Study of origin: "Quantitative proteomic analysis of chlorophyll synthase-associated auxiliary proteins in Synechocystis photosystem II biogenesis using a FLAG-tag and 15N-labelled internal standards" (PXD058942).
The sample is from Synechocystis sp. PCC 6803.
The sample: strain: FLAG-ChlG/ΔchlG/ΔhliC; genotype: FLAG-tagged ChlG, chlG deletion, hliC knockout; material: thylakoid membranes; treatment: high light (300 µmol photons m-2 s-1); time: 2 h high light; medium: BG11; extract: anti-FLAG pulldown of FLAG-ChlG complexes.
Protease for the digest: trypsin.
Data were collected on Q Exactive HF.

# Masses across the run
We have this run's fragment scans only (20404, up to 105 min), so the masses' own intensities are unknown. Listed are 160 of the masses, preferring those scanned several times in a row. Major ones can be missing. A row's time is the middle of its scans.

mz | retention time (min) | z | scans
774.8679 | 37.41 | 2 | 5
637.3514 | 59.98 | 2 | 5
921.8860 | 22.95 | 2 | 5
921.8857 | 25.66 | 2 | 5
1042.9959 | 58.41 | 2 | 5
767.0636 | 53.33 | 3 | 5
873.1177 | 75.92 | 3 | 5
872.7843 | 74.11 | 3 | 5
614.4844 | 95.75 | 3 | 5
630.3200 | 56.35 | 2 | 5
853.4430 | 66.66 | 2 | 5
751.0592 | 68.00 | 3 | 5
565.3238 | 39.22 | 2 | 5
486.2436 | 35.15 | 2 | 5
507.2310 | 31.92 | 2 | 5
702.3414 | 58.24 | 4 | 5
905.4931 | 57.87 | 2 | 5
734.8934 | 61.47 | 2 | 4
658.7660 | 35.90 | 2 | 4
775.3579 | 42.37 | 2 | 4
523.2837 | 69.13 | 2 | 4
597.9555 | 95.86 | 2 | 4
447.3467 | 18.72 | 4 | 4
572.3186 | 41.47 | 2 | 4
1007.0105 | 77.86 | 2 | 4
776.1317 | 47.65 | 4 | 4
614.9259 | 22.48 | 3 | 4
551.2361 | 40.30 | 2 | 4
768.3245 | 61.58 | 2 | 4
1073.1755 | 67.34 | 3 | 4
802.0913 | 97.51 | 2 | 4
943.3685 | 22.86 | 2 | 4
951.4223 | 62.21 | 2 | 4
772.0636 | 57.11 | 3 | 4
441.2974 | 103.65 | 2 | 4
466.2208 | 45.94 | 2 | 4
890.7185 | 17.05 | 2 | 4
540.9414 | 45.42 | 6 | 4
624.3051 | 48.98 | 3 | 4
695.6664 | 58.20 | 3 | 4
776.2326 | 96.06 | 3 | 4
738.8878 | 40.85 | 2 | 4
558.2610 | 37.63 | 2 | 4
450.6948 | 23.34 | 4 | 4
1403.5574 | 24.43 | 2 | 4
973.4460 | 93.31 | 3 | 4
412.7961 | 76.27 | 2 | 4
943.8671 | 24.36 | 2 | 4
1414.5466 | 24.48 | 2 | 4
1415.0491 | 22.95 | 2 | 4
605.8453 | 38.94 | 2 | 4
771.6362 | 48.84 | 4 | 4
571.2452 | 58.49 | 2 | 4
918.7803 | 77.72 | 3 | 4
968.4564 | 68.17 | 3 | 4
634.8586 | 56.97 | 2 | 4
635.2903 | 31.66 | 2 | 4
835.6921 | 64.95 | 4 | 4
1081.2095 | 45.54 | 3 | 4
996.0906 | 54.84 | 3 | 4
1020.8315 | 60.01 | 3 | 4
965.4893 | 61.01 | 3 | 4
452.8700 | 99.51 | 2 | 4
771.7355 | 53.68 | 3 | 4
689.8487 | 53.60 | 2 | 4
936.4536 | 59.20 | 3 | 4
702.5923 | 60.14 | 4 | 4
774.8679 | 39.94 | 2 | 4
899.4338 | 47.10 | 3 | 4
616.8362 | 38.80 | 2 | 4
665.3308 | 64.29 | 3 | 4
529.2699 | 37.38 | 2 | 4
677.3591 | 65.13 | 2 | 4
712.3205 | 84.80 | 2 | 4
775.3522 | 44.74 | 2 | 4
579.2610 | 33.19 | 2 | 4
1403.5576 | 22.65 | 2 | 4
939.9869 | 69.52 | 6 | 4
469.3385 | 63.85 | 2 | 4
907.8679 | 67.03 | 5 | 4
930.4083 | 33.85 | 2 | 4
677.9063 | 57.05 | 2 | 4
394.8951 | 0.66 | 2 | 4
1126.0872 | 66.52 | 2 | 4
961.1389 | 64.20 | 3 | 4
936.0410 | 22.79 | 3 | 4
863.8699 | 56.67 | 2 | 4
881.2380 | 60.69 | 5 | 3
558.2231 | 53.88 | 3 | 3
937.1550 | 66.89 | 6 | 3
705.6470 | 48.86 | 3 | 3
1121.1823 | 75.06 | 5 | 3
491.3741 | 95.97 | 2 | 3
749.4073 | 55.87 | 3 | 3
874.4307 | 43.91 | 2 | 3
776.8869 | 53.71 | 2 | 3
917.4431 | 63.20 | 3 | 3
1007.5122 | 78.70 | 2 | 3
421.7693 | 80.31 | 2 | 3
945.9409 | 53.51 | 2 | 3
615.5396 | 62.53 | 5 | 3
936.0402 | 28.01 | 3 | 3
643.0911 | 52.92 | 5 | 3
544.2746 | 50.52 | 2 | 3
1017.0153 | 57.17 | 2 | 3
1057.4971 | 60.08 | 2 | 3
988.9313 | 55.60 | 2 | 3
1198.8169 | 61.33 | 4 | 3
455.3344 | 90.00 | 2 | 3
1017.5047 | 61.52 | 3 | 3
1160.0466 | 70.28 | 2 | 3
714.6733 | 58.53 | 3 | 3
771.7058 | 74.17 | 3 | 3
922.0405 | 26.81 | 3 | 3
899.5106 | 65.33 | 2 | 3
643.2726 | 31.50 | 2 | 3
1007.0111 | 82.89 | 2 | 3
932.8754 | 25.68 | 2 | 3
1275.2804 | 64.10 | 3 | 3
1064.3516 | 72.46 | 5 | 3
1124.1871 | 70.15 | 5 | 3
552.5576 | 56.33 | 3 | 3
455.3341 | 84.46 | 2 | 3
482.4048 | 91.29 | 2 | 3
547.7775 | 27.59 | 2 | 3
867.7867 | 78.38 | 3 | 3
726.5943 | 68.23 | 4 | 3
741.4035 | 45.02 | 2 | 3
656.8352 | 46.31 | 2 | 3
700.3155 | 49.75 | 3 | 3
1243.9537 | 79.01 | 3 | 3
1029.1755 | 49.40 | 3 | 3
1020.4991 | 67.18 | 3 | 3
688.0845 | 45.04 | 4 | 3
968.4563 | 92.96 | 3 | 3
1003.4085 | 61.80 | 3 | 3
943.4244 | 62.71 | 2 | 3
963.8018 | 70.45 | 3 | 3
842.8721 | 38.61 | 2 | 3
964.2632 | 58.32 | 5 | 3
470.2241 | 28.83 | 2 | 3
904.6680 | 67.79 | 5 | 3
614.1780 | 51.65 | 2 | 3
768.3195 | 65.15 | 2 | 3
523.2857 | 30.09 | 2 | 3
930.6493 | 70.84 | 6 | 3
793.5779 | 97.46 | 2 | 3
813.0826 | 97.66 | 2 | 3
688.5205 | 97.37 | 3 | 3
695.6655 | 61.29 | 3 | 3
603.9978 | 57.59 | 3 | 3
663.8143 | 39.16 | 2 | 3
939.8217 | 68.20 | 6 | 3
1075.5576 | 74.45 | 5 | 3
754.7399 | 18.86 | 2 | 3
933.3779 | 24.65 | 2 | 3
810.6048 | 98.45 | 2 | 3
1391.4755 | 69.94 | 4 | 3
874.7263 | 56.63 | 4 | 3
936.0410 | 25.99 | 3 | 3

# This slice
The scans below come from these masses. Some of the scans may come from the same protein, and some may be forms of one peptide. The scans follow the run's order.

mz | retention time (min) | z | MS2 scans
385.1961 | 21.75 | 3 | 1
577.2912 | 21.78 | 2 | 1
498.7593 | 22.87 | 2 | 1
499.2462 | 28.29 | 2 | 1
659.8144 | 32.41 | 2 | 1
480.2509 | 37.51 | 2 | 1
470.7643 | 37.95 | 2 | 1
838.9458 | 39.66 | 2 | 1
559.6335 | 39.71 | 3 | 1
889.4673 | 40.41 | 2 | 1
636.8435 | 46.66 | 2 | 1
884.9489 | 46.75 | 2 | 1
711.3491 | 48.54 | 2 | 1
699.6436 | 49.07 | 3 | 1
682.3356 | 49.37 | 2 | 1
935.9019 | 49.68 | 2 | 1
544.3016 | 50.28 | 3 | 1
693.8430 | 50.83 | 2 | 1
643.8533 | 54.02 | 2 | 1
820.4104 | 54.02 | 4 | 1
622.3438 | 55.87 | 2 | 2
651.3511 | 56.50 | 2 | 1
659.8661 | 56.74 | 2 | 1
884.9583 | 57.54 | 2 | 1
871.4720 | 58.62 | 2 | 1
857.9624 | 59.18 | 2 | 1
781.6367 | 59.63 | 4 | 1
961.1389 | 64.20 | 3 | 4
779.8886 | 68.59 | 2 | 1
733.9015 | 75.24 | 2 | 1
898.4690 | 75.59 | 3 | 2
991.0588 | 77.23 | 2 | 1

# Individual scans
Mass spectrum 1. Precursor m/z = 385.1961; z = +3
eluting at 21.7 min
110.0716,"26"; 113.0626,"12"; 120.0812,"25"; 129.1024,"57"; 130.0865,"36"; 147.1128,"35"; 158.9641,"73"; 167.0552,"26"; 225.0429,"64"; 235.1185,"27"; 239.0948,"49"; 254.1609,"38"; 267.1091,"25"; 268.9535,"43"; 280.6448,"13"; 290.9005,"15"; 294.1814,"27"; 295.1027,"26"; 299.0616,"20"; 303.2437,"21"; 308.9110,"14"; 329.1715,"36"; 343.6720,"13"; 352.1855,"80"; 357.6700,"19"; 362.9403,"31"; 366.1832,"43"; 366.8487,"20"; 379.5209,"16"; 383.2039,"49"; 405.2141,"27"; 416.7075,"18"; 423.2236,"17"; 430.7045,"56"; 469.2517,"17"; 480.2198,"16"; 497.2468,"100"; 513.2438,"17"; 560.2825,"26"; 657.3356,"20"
Fragment ions: 147.1128 is y1 +K; 294.1814 is y2 +F; 423.2236 is y3 +E; 560.2825 is y4 +H; 280.6448 is y4++; 657.3356 is y5 +P; 329.1715 is y5++; 254.1609 is b2 +RP; 383.2039 is b3 +E; 497.2468 is b4 +N; 366.1832 is b6++ +PH; 430.7045 is b7++ +E; 129.1024 is y1-H2O; 130.0865 is y1-NH3; 405.2141 is y3-H2O; 480.2198 is b4-NH3; 357.6700 is b6-NH3++; 469.2517 is a4; 379.5209 is precursor-NH3+++; 235.1185 is internal PH; 267.1091 is internal HE; 110.0716 is immonium H; 120.0812 is immonium F
Top candidate: RPENPHEFK
Chance of being right: 0.99
Source protein: Large ribosomal subunit protein uL29 (rpmC, P73312)

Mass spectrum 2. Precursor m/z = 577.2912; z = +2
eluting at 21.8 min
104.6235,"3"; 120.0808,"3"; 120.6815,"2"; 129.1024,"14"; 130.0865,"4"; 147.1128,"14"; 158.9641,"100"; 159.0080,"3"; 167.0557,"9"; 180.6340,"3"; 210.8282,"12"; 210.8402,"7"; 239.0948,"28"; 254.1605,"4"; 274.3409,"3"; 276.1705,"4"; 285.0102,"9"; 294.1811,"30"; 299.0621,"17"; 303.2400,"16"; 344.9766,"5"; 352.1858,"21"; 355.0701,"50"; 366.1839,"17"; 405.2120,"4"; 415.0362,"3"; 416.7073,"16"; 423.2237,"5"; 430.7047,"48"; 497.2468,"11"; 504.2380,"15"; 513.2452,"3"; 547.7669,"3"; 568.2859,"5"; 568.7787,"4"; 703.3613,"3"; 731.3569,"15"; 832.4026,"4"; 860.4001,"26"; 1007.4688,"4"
The same neutral mass as scan 1, at another charge and at about the same time. The peaks in common include scan 1's b2, b4, b6++, b7++, y1, y2 and y3.
Fragment ions: 147.1128 is y1 +K; 294.1811 is y2 +F; 423.2237 is y3 +E; 254.1605 is b2 +RP; 497.2468 is b4 +EN; 731.3569 is b6 +PH; 366.1839 is b6++; 860.4001 is b7 +E; 430.7047 is b7++; 1007.4688 is b8 +F; 504.2380 is b8++; 129.1024 is y1-H2O; 130.0865 is y1-NH3; 276.1705 is y2-H2O; 405.2120 is y3-H2O; 703.3613 is a6; 832.4026 is a7; 568.2859 is precursor-H2O++; 568.7787 is precursor-NH3++; 120.0808 is immonium F
Top candidate: RPENPHEFK
Chance of being right: 0.99
Source protein: Large ribosomal subunit protein uL29 (rpmC, P73312)

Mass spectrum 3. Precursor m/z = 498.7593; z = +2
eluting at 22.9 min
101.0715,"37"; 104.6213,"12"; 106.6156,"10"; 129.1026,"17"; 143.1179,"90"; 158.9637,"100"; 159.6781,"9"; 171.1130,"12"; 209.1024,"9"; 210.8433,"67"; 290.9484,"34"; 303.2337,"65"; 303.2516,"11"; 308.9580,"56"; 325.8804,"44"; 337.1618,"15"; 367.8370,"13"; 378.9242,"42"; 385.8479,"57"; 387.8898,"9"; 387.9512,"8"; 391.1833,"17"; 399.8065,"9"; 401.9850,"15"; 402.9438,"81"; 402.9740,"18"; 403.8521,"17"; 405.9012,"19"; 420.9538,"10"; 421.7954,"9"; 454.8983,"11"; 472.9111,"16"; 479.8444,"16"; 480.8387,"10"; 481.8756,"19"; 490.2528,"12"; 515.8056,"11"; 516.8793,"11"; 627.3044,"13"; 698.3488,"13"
Fragment ions: 391.1833 is y3 +DKE; 490.2528 is y4 +V; 627.3044 is y5 +H; 698.3488 is y6 +A; 171.1130 is b2 +GL; 143.1179 is a2; 101.0715 is immonium Q
Top candidate: GLQAHVDKE
Chance of being right: 0.99
Source protein: Large ribosomal subunit protein uL10 (rplJ, P23350)

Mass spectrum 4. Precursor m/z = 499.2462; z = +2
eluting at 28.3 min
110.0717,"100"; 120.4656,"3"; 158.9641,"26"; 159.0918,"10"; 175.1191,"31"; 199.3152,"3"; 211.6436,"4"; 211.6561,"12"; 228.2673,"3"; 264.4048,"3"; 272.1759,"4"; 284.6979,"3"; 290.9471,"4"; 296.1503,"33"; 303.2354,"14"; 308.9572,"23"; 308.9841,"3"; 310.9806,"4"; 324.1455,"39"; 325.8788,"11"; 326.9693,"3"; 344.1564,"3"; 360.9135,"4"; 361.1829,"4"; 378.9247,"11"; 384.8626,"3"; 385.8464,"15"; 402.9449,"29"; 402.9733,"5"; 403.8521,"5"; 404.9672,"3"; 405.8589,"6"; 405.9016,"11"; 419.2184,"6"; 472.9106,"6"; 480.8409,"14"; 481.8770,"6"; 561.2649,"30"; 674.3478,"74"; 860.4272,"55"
Fragment ions: 175.1191 is y1 +R; 361.1829 is y3 +AD; 561.2649 is y5 +AE; 674.3478 is y6 +I; 860.4272 is y7 +W; 324.1455 is b2 +HW; 344.1564 is y3-NH3; 419.2184 is b3-H2O; 296.1503 is a2; 110.0717 is immonium H; 159.0918 is immonium W
Top candidate: HWIAEADR
Chance of being right: 0.99
Source protein: Probable small ribosomal subunit protein cS23 (slr0923, Q55385)

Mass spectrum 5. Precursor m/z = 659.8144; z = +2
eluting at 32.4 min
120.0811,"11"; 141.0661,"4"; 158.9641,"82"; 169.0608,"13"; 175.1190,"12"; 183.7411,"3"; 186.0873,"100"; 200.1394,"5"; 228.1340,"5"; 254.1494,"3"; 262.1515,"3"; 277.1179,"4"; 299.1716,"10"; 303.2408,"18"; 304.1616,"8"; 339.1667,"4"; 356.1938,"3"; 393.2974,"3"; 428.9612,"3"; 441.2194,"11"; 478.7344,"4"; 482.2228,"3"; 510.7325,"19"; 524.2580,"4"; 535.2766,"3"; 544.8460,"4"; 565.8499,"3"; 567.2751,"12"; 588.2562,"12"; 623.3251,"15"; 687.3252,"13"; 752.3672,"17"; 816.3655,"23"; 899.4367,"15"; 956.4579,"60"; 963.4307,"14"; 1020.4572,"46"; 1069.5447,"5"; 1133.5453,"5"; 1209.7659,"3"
Fragment ions: 175.1190 is y1 +R; 304.1616 is y2 +E; 441.2194 is y3 +H; 588.2562 is y4 +M[Oxidation]; 687.3252 is y5 +V; 816.3655 is y6 +E; 963.4307 is y7 +F; 482.2228 is y7++; 1020.4572 is y8 +G; 510.7325 is y8++; 1133.5453 is y9 +I; 567.2751 is y9++; 186.0873 is b2 +AN; 299.1716 is b3 +I; 356.1938 is b4 +G; 524.2580 is y4-CH4SO; 623.3251 is y5-CH4SO; 752.3672 is y6-CH4SO; 899.4367 is y7-CH4SO; 956.4579 is y8-CH4SO; 478.7344 is y8-CH4SO++; 1069.5447 is y9-CH4SO; 535.2766 is y9-CH4SO++; 169.0608 is b2-NH3; 339.1667 is b4-NH3; 200.1394 is internal NI-CO; 228.1340 is internal NI; 277.1179 is internal FE; 120.0811 is immonium F
Top candidate: ANIGFEVM[Oxidation]HER
Chance of being right: 0.99
Source protein: Photosystem II protein D1 2 (psbA2, P16033) (or a close relative)

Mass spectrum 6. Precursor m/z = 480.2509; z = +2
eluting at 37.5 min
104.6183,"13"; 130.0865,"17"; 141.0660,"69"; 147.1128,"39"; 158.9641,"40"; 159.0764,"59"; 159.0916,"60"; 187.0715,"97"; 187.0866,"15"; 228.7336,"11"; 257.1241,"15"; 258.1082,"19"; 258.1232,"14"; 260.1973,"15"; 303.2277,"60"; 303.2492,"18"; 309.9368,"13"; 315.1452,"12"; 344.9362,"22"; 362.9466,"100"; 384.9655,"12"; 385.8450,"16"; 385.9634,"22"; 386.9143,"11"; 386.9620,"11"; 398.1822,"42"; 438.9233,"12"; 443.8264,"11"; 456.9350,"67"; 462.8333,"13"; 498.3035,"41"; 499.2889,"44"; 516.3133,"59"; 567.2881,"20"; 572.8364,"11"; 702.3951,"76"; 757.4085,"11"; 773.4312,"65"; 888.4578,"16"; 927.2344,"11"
Fragment ions: 147.1128 is y1 +K; 260.1973 is y2 +L; 516.3133 is y4 +QQ; 702.3951 is y5 +W; 773.4312 is y6 +A; 888.4578 is y7 +D; 187.0715 is b2 +AD; 258.1082 is b3 +A; 130.0865 is y1-NH3; 498.3035 is y4-H2O; 499.2889 is y4-NH3; 159.0764 is a2; 257.1241 is internal QQ; 258.1232 is internal AW; 315.1452 is internal WQ; 159.0916 is immonium W
Top candidate: ADAWQQLK
Chance of being right: 0.99
Source protein: Probable small ribosomal subunit protein cS23 (slr0923, Q55385)

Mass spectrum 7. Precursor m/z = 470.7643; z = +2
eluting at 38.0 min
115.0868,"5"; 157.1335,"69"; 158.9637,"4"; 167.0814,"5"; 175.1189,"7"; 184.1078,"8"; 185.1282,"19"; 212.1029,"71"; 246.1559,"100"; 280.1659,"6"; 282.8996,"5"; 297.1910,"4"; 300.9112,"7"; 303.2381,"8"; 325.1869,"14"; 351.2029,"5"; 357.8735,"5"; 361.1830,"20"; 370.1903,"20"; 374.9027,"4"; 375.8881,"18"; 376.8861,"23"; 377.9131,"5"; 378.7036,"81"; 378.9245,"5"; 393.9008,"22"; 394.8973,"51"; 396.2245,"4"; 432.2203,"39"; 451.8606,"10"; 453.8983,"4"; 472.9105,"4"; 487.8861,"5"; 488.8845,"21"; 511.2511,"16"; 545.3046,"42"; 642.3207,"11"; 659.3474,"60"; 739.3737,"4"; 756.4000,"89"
Fragment ions: 175.1189 is y1 +R; 246.1559 is y2 +A; 361.1830 is y3 +D; 432.2203 is y4 +A; 545.3046 is y5 +I; 659.3474 is y6 +N; 756.4000 is y7 +P; 378.7036 is y7++; 185.1282 is b2 +AL; 396.2245 is b4 +PN; 642.3207 is y6-NH3; 739.3737 is y7-NH3; 370.1903 is y7-NH3++; 157.1335 is a2; 184.1078 is internal PN-CO; 212.1029 is internal PN; 325.1869 is internal LPN; 511.2511 is internal PNIAD
Top candidate: ALPNIADAR
Chance of being right: 0.99
Source protein: Large ribosomal subunit protein uL29 (rpmC, P73312)

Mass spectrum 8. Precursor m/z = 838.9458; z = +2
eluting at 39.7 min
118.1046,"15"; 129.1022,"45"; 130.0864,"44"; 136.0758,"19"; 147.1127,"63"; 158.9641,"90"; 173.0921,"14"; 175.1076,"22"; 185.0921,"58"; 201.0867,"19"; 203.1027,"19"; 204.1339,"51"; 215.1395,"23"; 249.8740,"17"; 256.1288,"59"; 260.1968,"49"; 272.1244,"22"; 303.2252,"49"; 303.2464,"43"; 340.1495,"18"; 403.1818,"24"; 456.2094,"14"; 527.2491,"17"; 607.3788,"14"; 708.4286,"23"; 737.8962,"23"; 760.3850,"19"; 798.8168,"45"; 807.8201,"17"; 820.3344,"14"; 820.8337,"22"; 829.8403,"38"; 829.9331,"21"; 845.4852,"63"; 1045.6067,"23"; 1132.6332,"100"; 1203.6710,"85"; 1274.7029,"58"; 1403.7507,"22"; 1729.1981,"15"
Fragment ions: 147.1127 is y1 +K; 260.1968 is y2 +L; 607.3788 is y5 +SFI; 708.4286 is y6 +T; 845.4852 is y7 +H; 1045.6067 is y9 +TV; 1132.6332 is y10 +S; 1203.6710 is y11 +A; 1274.7029 is y12 +A; 1403.7507 is y13 +E; 737.8962 is y14++ +A; 203.1027 is b2 +TT; 403.1818 is b4 +AE; 129.1022 is y1-H2O; 130.0864 is y1-NH3; 185.0921 is b2-H2O; 256.1288 is b3-H2O; 456.2094 is b5-H2O; 527.2491 is b6-H2O; 175.1076 is a2; 829.9331 is precursor-H2O++; 173.0921 is internal TA; 201.0867 is internal AE; 272.1244 is internal AEA
Top candidate: TTAEAASTVHTSFILK
Chance of being right: 0.99
Source protein: Probable small ribosomal subunit protein cS23 (slr0923, Q55385)

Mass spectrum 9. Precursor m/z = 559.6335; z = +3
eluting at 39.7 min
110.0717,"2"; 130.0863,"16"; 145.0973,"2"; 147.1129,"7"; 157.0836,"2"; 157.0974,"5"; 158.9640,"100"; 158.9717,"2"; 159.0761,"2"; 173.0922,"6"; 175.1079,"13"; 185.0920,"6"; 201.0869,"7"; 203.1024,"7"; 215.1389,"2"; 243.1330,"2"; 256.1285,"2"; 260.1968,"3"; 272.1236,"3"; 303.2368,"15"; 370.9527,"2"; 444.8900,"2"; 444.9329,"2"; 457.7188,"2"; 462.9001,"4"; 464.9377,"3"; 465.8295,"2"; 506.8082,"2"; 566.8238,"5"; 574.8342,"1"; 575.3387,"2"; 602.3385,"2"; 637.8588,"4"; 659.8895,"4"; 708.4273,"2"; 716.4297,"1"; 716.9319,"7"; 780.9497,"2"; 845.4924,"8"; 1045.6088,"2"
Same neutral mass as scan 8, in a different charge state and at about the same time. The peaks in common include that scan's b2, y1, y2, y6, y7 and y9.
Fragment ions: 147.1129 is y1 +K; 260.1968 is y2 +L; 708.4273 is y6; 845.4924 is y7 +H; 1045.6088 is y9 +TV; 566.8238 is y10++ +S; 602.3385 is y11++ +A; 637.8588 is y12++ +A; 203.1024 is b2 +TT; 130.0863 is y1-NH3; 185.0920 is b2-H2O; 256.1285 is b3-H2O; 175.1079 is a2; 272.1236 is internal AEA; 110.0717 is immonium H
Top candidate: TTAEAASTVHTSFILK
Chance of being right: 0.99
Source protein: Probable small ribosomal subunit protein cS23 (slr0923, Q55385)

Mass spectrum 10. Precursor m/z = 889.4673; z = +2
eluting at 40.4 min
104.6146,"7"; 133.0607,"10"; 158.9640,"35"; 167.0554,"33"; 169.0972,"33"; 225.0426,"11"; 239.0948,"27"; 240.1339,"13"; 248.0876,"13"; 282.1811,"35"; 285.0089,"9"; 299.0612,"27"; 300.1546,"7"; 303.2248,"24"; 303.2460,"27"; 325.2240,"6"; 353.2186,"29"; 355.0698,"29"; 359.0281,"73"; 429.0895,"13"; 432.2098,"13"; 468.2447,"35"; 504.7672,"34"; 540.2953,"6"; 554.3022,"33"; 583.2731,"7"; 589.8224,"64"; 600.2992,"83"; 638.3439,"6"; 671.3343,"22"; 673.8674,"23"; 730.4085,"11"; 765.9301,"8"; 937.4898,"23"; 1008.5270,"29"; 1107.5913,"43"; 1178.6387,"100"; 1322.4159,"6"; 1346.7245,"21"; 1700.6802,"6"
Fragment ions: 133.0607 is y1 +N; 248.0876 is y2 +D; 432.2098 is y4 +LA; 600.2992 is y6 +PA; 671.3343 is y7 +A; 937.4898 is b8; 1008.5270 is b9 +A; 504.7672 is b9++; 1107.5913 is b10 +V; 554.3022 is b10++; 1178.6387 is b11 +A; 589.8224 is b11++; 638.3439 is b12++ +P; 1346.7245 is b13 +A; 673.8674 is b13++; 730.4085 is b14++ +L; 765.9301 is b15++ +A; 583.2731 is y6-NH3; 169.0972 is internal AP; 240.1339 is internal APA; 282.1811 is internal PAL; 300.1546 is internal LAD; 353.2186 is internal APAL; 468.2447 is internal PALAD
Top candidate: KPTC[Carbamidomethyl]HITVAVAPALADN
Chance of being right: 0.99
Source protein: Large ribosomal subunit protein uL22 (rplV, P73315)

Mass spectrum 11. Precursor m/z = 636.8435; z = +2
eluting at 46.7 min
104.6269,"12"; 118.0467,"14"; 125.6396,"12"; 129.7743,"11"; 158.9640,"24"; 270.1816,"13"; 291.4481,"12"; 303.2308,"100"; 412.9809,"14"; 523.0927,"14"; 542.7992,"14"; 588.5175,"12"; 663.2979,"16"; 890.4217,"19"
Fragment ions: 663.2979 is y6; 890.4217 is y8 +NI; 270.1816 is b3 +VGL
Top candidate: VGLLNIGEESNK
Chance of being right: 0.90
Source protein: Phosphate acyltransferase (plsX, P73950)

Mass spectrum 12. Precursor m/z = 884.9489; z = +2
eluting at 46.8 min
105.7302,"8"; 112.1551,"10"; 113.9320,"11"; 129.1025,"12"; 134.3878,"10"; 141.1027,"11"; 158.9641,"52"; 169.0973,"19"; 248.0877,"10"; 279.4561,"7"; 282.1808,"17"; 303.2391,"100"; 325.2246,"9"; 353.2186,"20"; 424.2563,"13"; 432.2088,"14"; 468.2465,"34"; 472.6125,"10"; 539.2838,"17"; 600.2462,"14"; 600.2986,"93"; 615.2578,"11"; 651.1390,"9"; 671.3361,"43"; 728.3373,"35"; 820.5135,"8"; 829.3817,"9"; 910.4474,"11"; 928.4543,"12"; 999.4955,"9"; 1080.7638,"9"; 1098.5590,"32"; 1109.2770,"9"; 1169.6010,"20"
Against scan 10, this peptide measures about 9.04 Da lighter. Shared peaks include that scan's y2, y4, y6 and y7. Shifted by that mass: that scan's b8 to 928.4543, b9 to 999.4955, b10 to 1098.5590, b11 to 1169.6010.
Fragment ions: 248.0877 is y2 +DN; 432.2088 is y4 +LA; 600.2986 is y6 +PA; 671.3361 is y7 +A; 615.2578 is b5; 728.3373 is b6 +I; 829.3817 is b7 +T; 928.4543 is b8 +V; 999.4955 is b9 +A; 1098.5590 is b10 +V; 1169.6010 is b11 +A; 910.4474 is b8-H2O; 141.1027 is internal AP-CO; 169.0973 is internal AP; 282.1808 is internal PAL; 353.2186 is internal APAL; 468.2465 is internal PALAD; 600.2462 is internal PTC[Trioxidation]HI
Top candidate: KPTC[Trioxidation]HITVAVAPALADN
Chance of being right: 0.85
Next best: other (prob. 0.15)
Source protein: Large ribosomal subunit protein uL22 (rplV, P73315)

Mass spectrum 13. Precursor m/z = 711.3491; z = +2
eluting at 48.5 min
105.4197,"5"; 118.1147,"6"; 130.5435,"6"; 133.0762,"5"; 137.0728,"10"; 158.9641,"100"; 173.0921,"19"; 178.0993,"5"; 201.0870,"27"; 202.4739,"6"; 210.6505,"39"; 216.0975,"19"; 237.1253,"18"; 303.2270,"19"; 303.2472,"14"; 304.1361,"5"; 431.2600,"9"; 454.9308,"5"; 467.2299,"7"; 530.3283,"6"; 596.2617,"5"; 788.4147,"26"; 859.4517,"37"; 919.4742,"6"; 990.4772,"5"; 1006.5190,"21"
Fragment ions: 431.2600 is y5; 530.3283 is y6 +V; 788.4147 is y8 +EE; 859.4517 is y9 +A; 1006.5190 is y10 +F; 201.0870 is b2 +AE; 173.0921 is a2
Top candidate: AETNFAEEVAAAAK
Chance of being right: 0.90
Source protein: Elongation factor Ts (tsf, P74070)

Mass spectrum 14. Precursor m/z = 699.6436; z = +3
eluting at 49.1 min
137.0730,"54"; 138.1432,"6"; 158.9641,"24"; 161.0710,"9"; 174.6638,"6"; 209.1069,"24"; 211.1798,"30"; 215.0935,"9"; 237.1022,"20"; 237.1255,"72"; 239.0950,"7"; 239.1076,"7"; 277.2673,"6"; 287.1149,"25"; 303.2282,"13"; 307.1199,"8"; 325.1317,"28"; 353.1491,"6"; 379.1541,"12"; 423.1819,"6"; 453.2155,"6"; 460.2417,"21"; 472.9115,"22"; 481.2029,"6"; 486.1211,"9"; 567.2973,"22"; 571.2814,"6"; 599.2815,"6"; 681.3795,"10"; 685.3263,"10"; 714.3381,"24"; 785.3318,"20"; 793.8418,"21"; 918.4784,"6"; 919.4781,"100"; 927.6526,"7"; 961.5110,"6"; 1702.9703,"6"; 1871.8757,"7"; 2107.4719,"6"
Fragment ions: none
Top candidate: not identified

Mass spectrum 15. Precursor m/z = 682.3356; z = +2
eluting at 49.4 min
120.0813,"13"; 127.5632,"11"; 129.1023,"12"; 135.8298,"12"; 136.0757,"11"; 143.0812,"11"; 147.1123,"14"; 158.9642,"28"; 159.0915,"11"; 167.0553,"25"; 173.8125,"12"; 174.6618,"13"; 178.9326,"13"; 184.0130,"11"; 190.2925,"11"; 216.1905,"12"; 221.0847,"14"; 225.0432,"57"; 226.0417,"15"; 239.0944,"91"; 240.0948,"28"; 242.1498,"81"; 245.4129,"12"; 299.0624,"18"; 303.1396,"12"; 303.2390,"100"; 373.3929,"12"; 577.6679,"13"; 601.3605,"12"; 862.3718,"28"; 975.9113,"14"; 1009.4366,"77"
Fragment ions: 147.1123 is y1 +K; 862.3718 is y7; 1009.4366 is y8 +F; 143.0812 is b2 +AA; 242.1498 is b3 +V; 129.1023 is y1-H2O; 120.0813 is immonium F; 159.0915 is immonium W
Top candidate: AAVLFENGNWDK
Chance of being right: 0.90
Source protein: Ssl0352 protein (ssl0352, P74795)

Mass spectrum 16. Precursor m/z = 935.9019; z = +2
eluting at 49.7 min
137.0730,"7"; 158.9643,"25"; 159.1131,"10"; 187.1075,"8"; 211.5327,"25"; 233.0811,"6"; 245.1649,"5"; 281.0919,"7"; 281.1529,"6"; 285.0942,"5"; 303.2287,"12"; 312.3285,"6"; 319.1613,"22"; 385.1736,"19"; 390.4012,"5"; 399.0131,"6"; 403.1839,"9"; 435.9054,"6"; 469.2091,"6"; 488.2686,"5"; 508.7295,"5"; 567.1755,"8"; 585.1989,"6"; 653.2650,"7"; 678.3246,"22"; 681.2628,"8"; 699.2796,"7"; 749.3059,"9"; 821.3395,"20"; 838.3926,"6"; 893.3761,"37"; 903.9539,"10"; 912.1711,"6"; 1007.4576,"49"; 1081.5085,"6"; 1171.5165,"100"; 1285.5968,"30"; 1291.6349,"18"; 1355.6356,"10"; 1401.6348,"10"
Fragment ions: none
Top candidate: none found

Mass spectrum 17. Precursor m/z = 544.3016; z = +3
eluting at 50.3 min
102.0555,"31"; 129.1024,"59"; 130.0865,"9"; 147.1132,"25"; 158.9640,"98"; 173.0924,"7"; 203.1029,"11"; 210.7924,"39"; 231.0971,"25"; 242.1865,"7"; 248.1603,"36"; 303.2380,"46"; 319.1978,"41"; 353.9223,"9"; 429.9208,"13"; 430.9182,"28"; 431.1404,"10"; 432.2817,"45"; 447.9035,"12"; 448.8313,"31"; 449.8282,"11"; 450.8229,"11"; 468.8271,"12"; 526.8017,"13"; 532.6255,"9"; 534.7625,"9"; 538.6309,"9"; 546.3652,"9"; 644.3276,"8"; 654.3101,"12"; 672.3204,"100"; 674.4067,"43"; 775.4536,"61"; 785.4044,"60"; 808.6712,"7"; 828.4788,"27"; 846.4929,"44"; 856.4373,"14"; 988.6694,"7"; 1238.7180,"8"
Fragment ions: 147.1132 is y1 +K; 248.1603 is y2 +T; 319.1978 is y3 +A; 432.2817 is y4 +L; 674.4067 is y6 +EI; 775.4536 is y7 +T; 846.4929 is y8 +A; 242.1865 is b2 +KL; 672.3204 is b6; 785.4044 is b7 +L; 856.4373 is b8 +A; 129.1024 is y1-H2O; 130.0865 is y1-NH3; 828.4788 is y8-H2O; 654.3101 is b6-H2O; 534.7625 is b10-H2O++; 644.3276 is a6; 538.6309 is precursor-NH3+++; 173.0924 is internal AT; 203.1029 is internal TE-CO; 231.0971 is internal TE; 431.1404 is internal GDEE; 102.0555 is immonium E
Top candidate: KLGDEELATEILATK
Chance of being right: 0.99
Source protein: Large ribosomal subunit protein uL29 (rpmC, P73312)

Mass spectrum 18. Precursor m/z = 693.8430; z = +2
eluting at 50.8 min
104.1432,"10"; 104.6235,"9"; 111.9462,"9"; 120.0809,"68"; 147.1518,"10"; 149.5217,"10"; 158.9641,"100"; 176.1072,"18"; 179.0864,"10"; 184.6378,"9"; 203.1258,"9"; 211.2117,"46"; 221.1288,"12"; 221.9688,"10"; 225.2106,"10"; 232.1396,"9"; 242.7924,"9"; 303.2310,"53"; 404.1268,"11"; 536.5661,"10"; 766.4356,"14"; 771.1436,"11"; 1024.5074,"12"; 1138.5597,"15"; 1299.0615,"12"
Fragment ions: 766.4356 is y6; 1024.5074 is y8 +EE; 1138.5597 is y9 +N; 221.1288 is a2; 120.0809 is immonium F
Top candidate: FTNEEIETYLK
Chance of being right: 0.90
Source protein: Uncharacterized protein sll1178 (sll1178, P74178)

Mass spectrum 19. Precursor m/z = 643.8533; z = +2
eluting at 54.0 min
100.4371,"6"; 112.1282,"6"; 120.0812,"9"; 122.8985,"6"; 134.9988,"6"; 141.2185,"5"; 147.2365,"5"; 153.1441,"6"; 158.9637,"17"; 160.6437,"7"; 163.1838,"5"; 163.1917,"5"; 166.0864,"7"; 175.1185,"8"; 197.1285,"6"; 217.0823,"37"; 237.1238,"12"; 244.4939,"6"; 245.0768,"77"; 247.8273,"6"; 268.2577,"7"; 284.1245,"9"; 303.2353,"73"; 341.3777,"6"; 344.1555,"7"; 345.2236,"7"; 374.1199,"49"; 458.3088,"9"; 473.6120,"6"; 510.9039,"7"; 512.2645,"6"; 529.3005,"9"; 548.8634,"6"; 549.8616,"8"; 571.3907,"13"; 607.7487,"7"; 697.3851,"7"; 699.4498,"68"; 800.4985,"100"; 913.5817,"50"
Fragment ions: 175.1185 is y1 +R; 345.2236 is y3 +VA; 458.3088 is y4 +I; 571.3907 is y5 +L; 699.4498 is y7 +GA; 800.4985 is y8 +T; 913.5817 is y9 +L; 245.0768 is b2 +DE; 374.1199 is b3 +E; 217.0823 is a2
Top candidate: DEELTGALIVAR
Chance of being right: 0.99
Source protein: Chaperonin GroEL 1 (groEL1, Q05972)

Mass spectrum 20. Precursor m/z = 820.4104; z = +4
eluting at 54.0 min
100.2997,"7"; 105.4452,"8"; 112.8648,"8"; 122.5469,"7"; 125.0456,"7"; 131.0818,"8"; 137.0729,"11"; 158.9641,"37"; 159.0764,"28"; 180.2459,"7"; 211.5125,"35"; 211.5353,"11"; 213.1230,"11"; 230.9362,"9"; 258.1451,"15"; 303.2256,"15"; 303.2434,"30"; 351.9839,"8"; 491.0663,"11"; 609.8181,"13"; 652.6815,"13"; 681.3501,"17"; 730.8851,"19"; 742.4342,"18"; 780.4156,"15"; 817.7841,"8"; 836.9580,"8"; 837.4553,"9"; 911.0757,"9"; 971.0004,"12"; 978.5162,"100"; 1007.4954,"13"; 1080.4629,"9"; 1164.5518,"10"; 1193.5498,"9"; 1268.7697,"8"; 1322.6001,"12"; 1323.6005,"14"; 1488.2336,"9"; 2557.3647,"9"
Fragment ions: 742.4342 is y7; 681.3501 is y13++; 730.8851 is y14++ +V; 780.4156 is y15++ +V; 836.9580 is y16++ +L; 978.5162 is y19++ +PAD; 652.6815 is y19+++; 1007.4954 is y29+++; 159.0764 is b2 +SA; 258.1451 is b3 +V; 1080.4629 is b11; 1193.5498 is b12 +L; 1322.6001 is b13 +E; 131.0818 is a2; 837.4553 is y16++ M+1; 1323.6005 is b13 M+1
Top candidate: SAVANAEHNEGLEPADLVVSQAFADGGPSLRR with an M+1 precursor
Chance of being right: 0.90
Source protein: Large ribosomal subunit protein uL22 (rplV, P73315)

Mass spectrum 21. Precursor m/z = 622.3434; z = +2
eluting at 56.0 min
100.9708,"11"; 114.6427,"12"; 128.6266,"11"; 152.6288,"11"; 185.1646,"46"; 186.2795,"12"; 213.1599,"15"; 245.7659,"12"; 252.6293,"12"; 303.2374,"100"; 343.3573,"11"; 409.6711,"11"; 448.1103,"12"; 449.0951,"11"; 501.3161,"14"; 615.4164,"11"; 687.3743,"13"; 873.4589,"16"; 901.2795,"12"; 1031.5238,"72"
Fragment ions: 501.3161 is y4; 687.3743 is y6 +AD; 873.4589 is y7 +W; 1031.5238 is y9 +GT; 213.1599 is b2 +VI; 185.1646 is a2
Top candidate: VIGTWADVLNR
Chance of being right: 0.90
Source protein: Photosystem II protein D1 2 (psbA2, P16033)

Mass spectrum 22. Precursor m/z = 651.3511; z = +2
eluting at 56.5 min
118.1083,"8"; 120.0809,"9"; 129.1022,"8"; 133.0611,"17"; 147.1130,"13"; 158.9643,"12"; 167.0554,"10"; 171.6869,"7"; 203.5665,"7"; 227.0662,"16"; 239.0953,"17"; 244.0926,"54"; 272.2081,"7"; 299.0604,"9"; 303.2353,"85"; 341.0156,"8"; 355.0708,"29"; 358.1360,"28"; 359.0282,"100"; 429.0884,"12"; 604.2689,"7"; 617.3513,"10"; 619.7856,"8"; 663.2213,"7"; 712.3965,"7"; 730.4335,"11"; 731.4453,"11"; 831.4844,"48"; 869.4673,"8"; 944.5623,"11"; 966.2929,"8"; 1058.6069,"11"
Fragment ions: 147.1130 is y1 +K; 617.3513 is y5; 730.4335 is y6 +I; 831.4844 is y7 +T; 944.5623 is y8 +L; 1058.6069 is y9 +N; 244.0926 is b2 +DQ; 358.1360 is b3 +N; 129.1022 is y1-H2O; 227.0662 is b2-NH3
Top candidate: DQNLTIEELVK
Chance of being right: 0.99
Source protein: Elongation factor Ts (tsf, P74070)

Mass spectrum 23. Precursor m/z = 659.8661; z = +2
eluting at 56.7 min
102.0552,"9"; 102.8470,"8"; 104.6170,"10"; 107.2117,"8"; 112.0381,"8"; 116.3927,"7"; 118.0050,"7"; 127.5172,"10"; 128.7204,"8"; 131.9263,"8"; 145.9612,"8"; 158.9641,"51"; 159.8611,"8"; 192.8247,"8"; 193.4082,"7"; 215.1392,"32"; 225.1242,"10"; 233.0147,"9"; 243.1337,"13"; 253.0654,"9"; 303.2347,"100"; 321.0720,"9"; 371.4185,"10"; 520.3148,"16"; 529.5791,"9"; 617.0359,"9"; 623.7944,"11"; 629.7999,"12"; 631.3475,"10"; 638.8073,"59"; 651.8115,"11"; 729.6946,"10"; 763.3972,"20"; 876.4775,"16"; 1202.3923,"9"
Fragment ions: 520.3148 is y4; 763.3972 is y6 +DQ; 876.4775 is y7 +L; 243.1337 is b2 +EL; 631.3475 is y5-NH3; 225.1242 is b2-H2O; 102.0552 is a1; 215.1392 is a2
Top candidate: ELSLLDQPYIK
Chance of being right: 0.90
Source protein: Elongation factor Ts (tsf, P74070)

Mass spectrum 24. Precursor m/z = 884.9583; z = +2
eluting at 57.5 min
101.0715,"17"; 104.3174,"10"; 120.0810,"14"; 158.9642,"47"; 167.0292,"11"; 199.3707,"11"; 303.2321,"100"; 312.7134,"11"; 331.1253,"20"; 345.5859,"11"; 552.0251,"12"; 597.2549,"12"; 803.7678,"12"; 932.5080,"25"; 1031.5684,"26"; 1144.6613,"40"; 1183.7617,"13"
Fragment ions: 932.5080 is y8; 1031.5684 is y9 +V; 1144.6613 is y10 +I; 331.1253 is b3 +SDQ; 101.0715 is immonium Q; 120.0810 is immonium F
Top candidate: SDQFFIVTNQEVLTK
Chance of being right: 0.90
Source protein: Sll0815 protein (sll0815, P74042)

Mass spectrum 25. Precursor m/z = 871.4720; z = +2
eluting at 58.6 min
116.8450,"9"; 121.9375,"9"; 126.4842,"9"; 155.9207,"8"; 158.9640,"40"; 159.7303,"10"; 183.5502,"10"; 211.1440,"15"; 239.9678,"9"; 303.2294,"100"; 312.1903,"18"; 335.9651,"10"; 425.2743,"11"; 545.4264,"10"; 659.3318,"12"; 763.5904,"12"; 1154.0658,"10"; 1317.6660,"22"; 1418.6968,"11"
Fragment ions: 1317.6660 is y11; 659.3318 is y11++; 1418.6968 is y12 +T; 211.1440 is b2 +LP; 425.2743 is b4 +LT; 312.1903 is internal PLT
Top candidate: LPLTPEQEQLFGIEK
Chance of being right: 0.60
Next best: other (prob. 0.40)
Source protein: Uncharacterized protein sll1178 (sll1178, P74178), if the peptide is right

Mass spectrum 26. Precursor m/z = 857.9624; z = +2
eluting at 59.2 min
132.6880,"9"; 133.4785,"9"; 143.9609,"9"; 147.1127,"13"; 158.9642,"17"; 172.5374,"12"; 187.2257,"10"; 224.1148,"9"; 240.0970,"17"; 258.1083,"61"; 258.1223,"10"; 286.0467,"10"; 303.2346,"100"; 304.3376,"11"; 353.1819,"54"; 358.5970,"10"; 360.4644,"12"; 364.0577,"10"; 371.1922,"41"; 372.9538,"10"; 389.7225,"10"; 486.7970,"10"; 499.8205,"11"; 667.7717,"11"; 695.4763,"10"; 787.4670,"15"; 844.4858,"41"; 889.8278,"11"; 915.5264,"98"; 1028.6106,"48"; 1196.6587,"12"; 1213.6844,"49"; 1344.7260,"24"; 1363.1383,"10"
Fragment ions: 147.1127 is y1 +K; 787.4670 is y8; 844.4858 is y9 +G; 915.5264 is y10 +A; 1028.6106 is y11 +I; 1213.6844 is y13 +GQ; 1344.7260 is y14 +M; 258.1083 is b2 +EQ; 371.1922 is b3 +L; 1196.6587 is y13-NH3; 240.0970 is b2-H2O; 353.1819 is b3-H2O
Top candidate: EQLMGQIAGGINALATK
Chance of being right: 0.99
Source protein: Large ribosomal subunit protein uL10 (rplJ, P23350)

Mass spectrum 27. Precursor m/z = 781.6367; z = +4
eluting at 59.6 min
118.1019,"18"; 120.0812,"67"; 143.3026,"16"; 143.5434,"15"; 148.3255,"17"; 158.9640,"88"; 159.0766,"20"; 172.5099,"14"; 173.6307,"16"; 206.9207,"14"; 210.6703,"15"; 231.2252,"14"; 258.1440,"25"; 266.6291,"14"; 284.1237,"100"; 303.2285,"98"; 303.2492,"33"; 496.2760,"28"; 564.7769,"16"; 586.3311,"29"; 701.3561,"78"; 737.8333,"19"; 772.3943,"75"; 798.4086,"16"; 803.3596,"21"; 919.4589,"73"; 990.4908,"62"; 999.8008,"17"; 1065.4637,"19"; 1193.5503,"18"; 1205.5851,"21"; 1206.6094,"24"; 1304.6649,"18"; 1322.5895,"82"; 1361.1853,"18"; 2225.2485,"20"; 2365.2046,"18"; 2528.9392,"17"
Fragment ions: 586.3311 is y6; 701.3561 is y7 +D; 772.3943 is y8 +A; 919.4589 is y9 +F; 990.4908 is y10 +A; 1205.5851 is y12 +SQ; 1304.6649 is y13 +V; 159.0766 is b2 +SA; 258.1440 is b3 +V; 1193.5503 is b12; 1322.5895 is b13 +E; 803.3596 is b16++ +PAD; 284.1237 is internal PAD; 496.2760 is internal PADLV; 120.0812 is immonium F
Top candidate: SAVANAEHNEGLEPADLVVSQAFADGGPSLR with an M+2 precursor
Chance of being right: 0.90
Source protein: Large ribosomal subunit protein uL22 (rplV, P73315)

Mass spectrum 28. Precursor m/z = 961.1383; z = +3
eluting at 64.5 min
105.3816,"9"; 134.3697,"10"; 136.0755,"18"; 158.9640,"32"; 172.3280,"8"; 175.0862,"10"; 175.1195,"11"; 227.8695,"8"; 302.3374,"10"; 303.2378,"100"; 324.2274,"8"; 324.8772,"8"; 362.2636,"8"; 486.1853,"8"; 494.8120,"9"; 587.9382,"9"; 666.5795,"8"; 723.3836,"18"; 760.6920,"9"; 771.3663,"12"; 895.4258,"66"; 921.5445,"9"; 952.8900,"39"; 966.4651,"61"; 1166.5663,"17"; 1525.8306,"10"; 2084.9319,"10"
Fragment ions: none
Top candidate: none found

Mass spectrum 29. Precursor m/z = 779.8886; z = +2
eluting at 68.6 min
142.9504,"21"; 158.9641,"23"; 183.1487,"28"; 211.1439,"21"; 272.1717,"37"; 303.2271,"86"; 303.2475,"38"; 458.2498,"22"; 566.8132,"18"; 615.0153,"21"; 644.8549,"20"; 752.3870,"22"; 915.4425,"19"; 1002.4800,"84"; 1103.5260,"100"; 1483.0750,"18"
Fragment ions: 272.1717 is y2 +PR; 458.2498 is y3 +W; 752.3870 is y5 +FF; 915.4425 is y6 +Y; 1002.4800 is y7 +S; 1103.5260 is y8 +T; 183.1487 is internal PL-CO; 211.1439 is internal PL
Top candidate: GTSPLTSYFFWPR
Chance of being right: 0.99
Source protein: Probable small ribosomal subunit protein cS23 (slr0923, Q55385)

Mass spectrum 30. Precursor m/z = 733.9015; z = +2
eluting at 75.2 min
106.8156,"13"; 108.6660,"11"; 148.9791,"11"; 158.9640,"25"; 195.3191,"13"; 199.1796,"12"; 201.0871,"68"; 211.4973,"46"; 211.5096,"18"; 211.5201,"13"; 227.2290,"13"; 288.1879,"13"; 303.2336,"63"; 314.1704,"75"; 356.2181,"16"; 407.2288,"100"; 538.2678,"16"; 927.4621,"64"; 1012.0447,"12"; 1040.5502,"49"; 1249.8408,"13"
Fragment ions: 407.2288 is y3 +PYK; 538.2678 is y4 +M; 927.4621 is y7 +LEF; 1040.5502 is y8 +I; 201.0871 is b2 +EA; 314.1704 is b3 +L; 356.2181 is internal ILE
Top candidate: EALIILEFMPYK
Chance of being right: 0.99
Source protein: Large ribosomal subunit protein uL22 (rplV, P73315)

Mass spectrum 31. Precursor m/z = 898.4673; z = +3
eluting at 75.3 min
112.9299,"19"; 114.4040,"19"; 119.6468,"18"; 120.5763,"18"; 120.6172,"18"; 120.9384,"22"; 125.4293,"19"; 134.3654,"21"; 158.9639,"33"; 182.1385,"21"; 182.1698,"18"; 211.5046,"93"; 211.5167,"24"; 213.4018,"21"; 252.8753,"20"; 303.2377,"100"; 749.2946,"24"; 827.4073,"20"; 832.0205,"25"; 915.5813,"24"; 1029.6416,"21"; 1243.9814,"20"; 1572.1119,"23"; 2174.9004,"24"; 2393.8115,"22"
Fragment ions: 915.5813 is y9; 827.4073 is b8
Top candidate: ALAGQEAWSPM[Oxidation]EEFLTGTTAILVLK with an M+1 precursor
Chance of being right: 0.50
Next best: other (prob. 0.50)
Source protein: Large ribosomal subunit protein uL10 (rplJ, P23350), if the peptide is right

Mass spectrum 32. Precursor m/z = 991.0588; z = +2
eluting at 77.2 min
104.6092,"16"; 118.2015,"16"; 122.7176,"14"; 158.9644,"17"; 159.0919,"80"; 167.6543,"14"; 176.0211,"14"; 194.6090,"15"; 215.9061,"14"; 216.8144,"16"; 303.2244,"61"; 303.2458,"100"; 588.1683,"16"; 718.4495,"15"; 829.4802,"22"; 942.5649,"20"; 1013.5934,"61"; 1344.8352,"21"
Fragment ions: 829.4802 is y8; 942.5649 is y9 +I; 1013.5934 is y10 +A; 159.0919 is immonium W
Top candidate: VLWLDQNVAIAVDQIVGK
Chance of being right: 0.60
Next best: other (prob. 0.40)
Source protein: Probable small ribosomal subunit protein cS23 (slr0923, Q55385), if the peptide is right

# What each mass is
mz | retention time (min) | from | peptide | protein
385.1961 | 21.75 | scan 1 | RPENPHEFK | rpmC
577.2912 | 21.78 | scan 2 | RPENPHEFK | rpmC
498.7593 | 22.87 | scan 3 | GLQAHVDKE | rplJ
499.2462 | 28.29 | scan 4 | HWIAEADR | slr0923
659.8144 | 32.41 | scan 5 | ANIGFEVM[Oxidation]HER | psbA2 (or a close relative)
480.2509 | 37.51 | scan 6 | ADAWQQLK | slr0923
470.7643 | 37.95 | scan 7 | ALPNIADAR | rpmC
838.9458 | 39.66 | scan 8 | TTAEAASTVHTSFILK | slr0923
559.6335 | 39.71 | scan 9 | TTAEAASTVHTSFILK | slr0923
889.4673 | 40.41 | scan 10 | KPTC[Carbamidomethyl]HITVAVAPALADN | rplV
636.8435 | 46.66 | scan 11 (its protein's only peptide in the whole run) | VGLLNIGEESNK | plsX (rests on one peptide)
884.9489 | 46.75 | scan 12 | KPTC[Trioxidation]HITVAVAPALADN | rplV
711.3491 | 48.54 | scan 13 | AETNFAEEVAAAAK | tsf
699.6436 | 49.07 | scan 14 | no label | -
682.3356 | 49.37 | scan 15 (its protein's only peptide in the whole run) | AAVLFENGNWDK | Ssl0352 protein (P74795) (rests on one peptide)
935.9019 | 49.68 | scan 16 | no label | -
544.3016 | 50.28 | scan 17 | KLGDEELATEILATK | rpmC
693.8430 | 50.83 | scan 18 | FTNEEIETYLK | sll1178
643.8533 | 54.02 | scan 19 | DEELTGALIVAR | groEL1
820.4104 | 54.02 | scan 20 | SAVANAEHNEGLEPADLVVSQAFADGGPSLRR with an M+1 precursor | rplV
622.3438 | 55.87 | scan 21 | VIGTWADVLNR | psbA2
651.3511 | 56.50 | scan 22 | DQNLTIEELVK | tsf
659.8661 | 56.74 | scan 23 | ELSLLDQPYIK | tsf
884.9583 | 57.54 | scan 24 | SDQFFIVTNQEVLTK | Sll0815 protein (P74042)
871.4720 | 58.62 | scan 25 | LPLTPEQEQLFGIEK (uncertain) | sll1178, if the peptide is right
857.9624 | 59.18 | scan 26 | EQLMGQIAGGINALATK | rplJ
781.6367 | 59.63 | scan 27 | SAVANAEHNEGLEPADLVVSQAFADGGPSLR with an M+2 precursor | rplV
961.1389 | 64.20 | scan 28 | no label | -
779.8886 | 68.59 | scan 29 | GTSPLTSYFFWPR | slr0923
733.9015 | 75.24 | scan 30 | EALIILEFMPYK | rplV
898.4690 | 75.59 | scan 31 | ALAGQEAWSPM[Oxidation]EEFLTGTTAILVLK with an M+1 precursor (uncertain) | rplJ, if the peptide is right
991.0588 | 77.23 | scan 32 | VLWLDQNVAIAVDQIVGK (uncertain) | slr0923, if the peptide is right

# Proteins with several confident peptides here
- Scans 1, 2, 7 and 17: 3 peptides of Large ribosomal subunit protein uL29 (rpmC, P73312). These scans cover residues 2-25 and 39-47 of its 73 residues.
- Scans 3 and 26: 2 peptides of Large ribosomal subunit protein uL10 (rplJ, P23350). These scans cover residues 134-150 and 165-173 of its 173 residues. Scan 31 may belong here too.
- Scans 4, 6, 8, 9 and 29: 4 peptides of Probable small ribosomal subunit protein cS23 (slr0923, Q55385). These scans cover residues 2-17, 36-56 and 63-70 of its 112 residues. Scan 32 may belong here too.
- Scans 5 and 21: 2 peptides of Photosystem II protein D1 2 (psbA2, P16033). These scans cover residues 313-334 of its 360 residues. 1 of the peptides could also come from a close relative.
- Scans 10, 12, 20, 27 and 30: 4 peptides of Large ribosomal subunit protein uL22 (rplV, P73315). These scans cover residues 38-49, 60-91 and 105-121 of its 121 residues.
- Scans 13, 22 and 23: 3 peptides of Elongation factor Ts (tsf, P74070). These scans cover residues 156-177 and 204-217 of its 218 residues.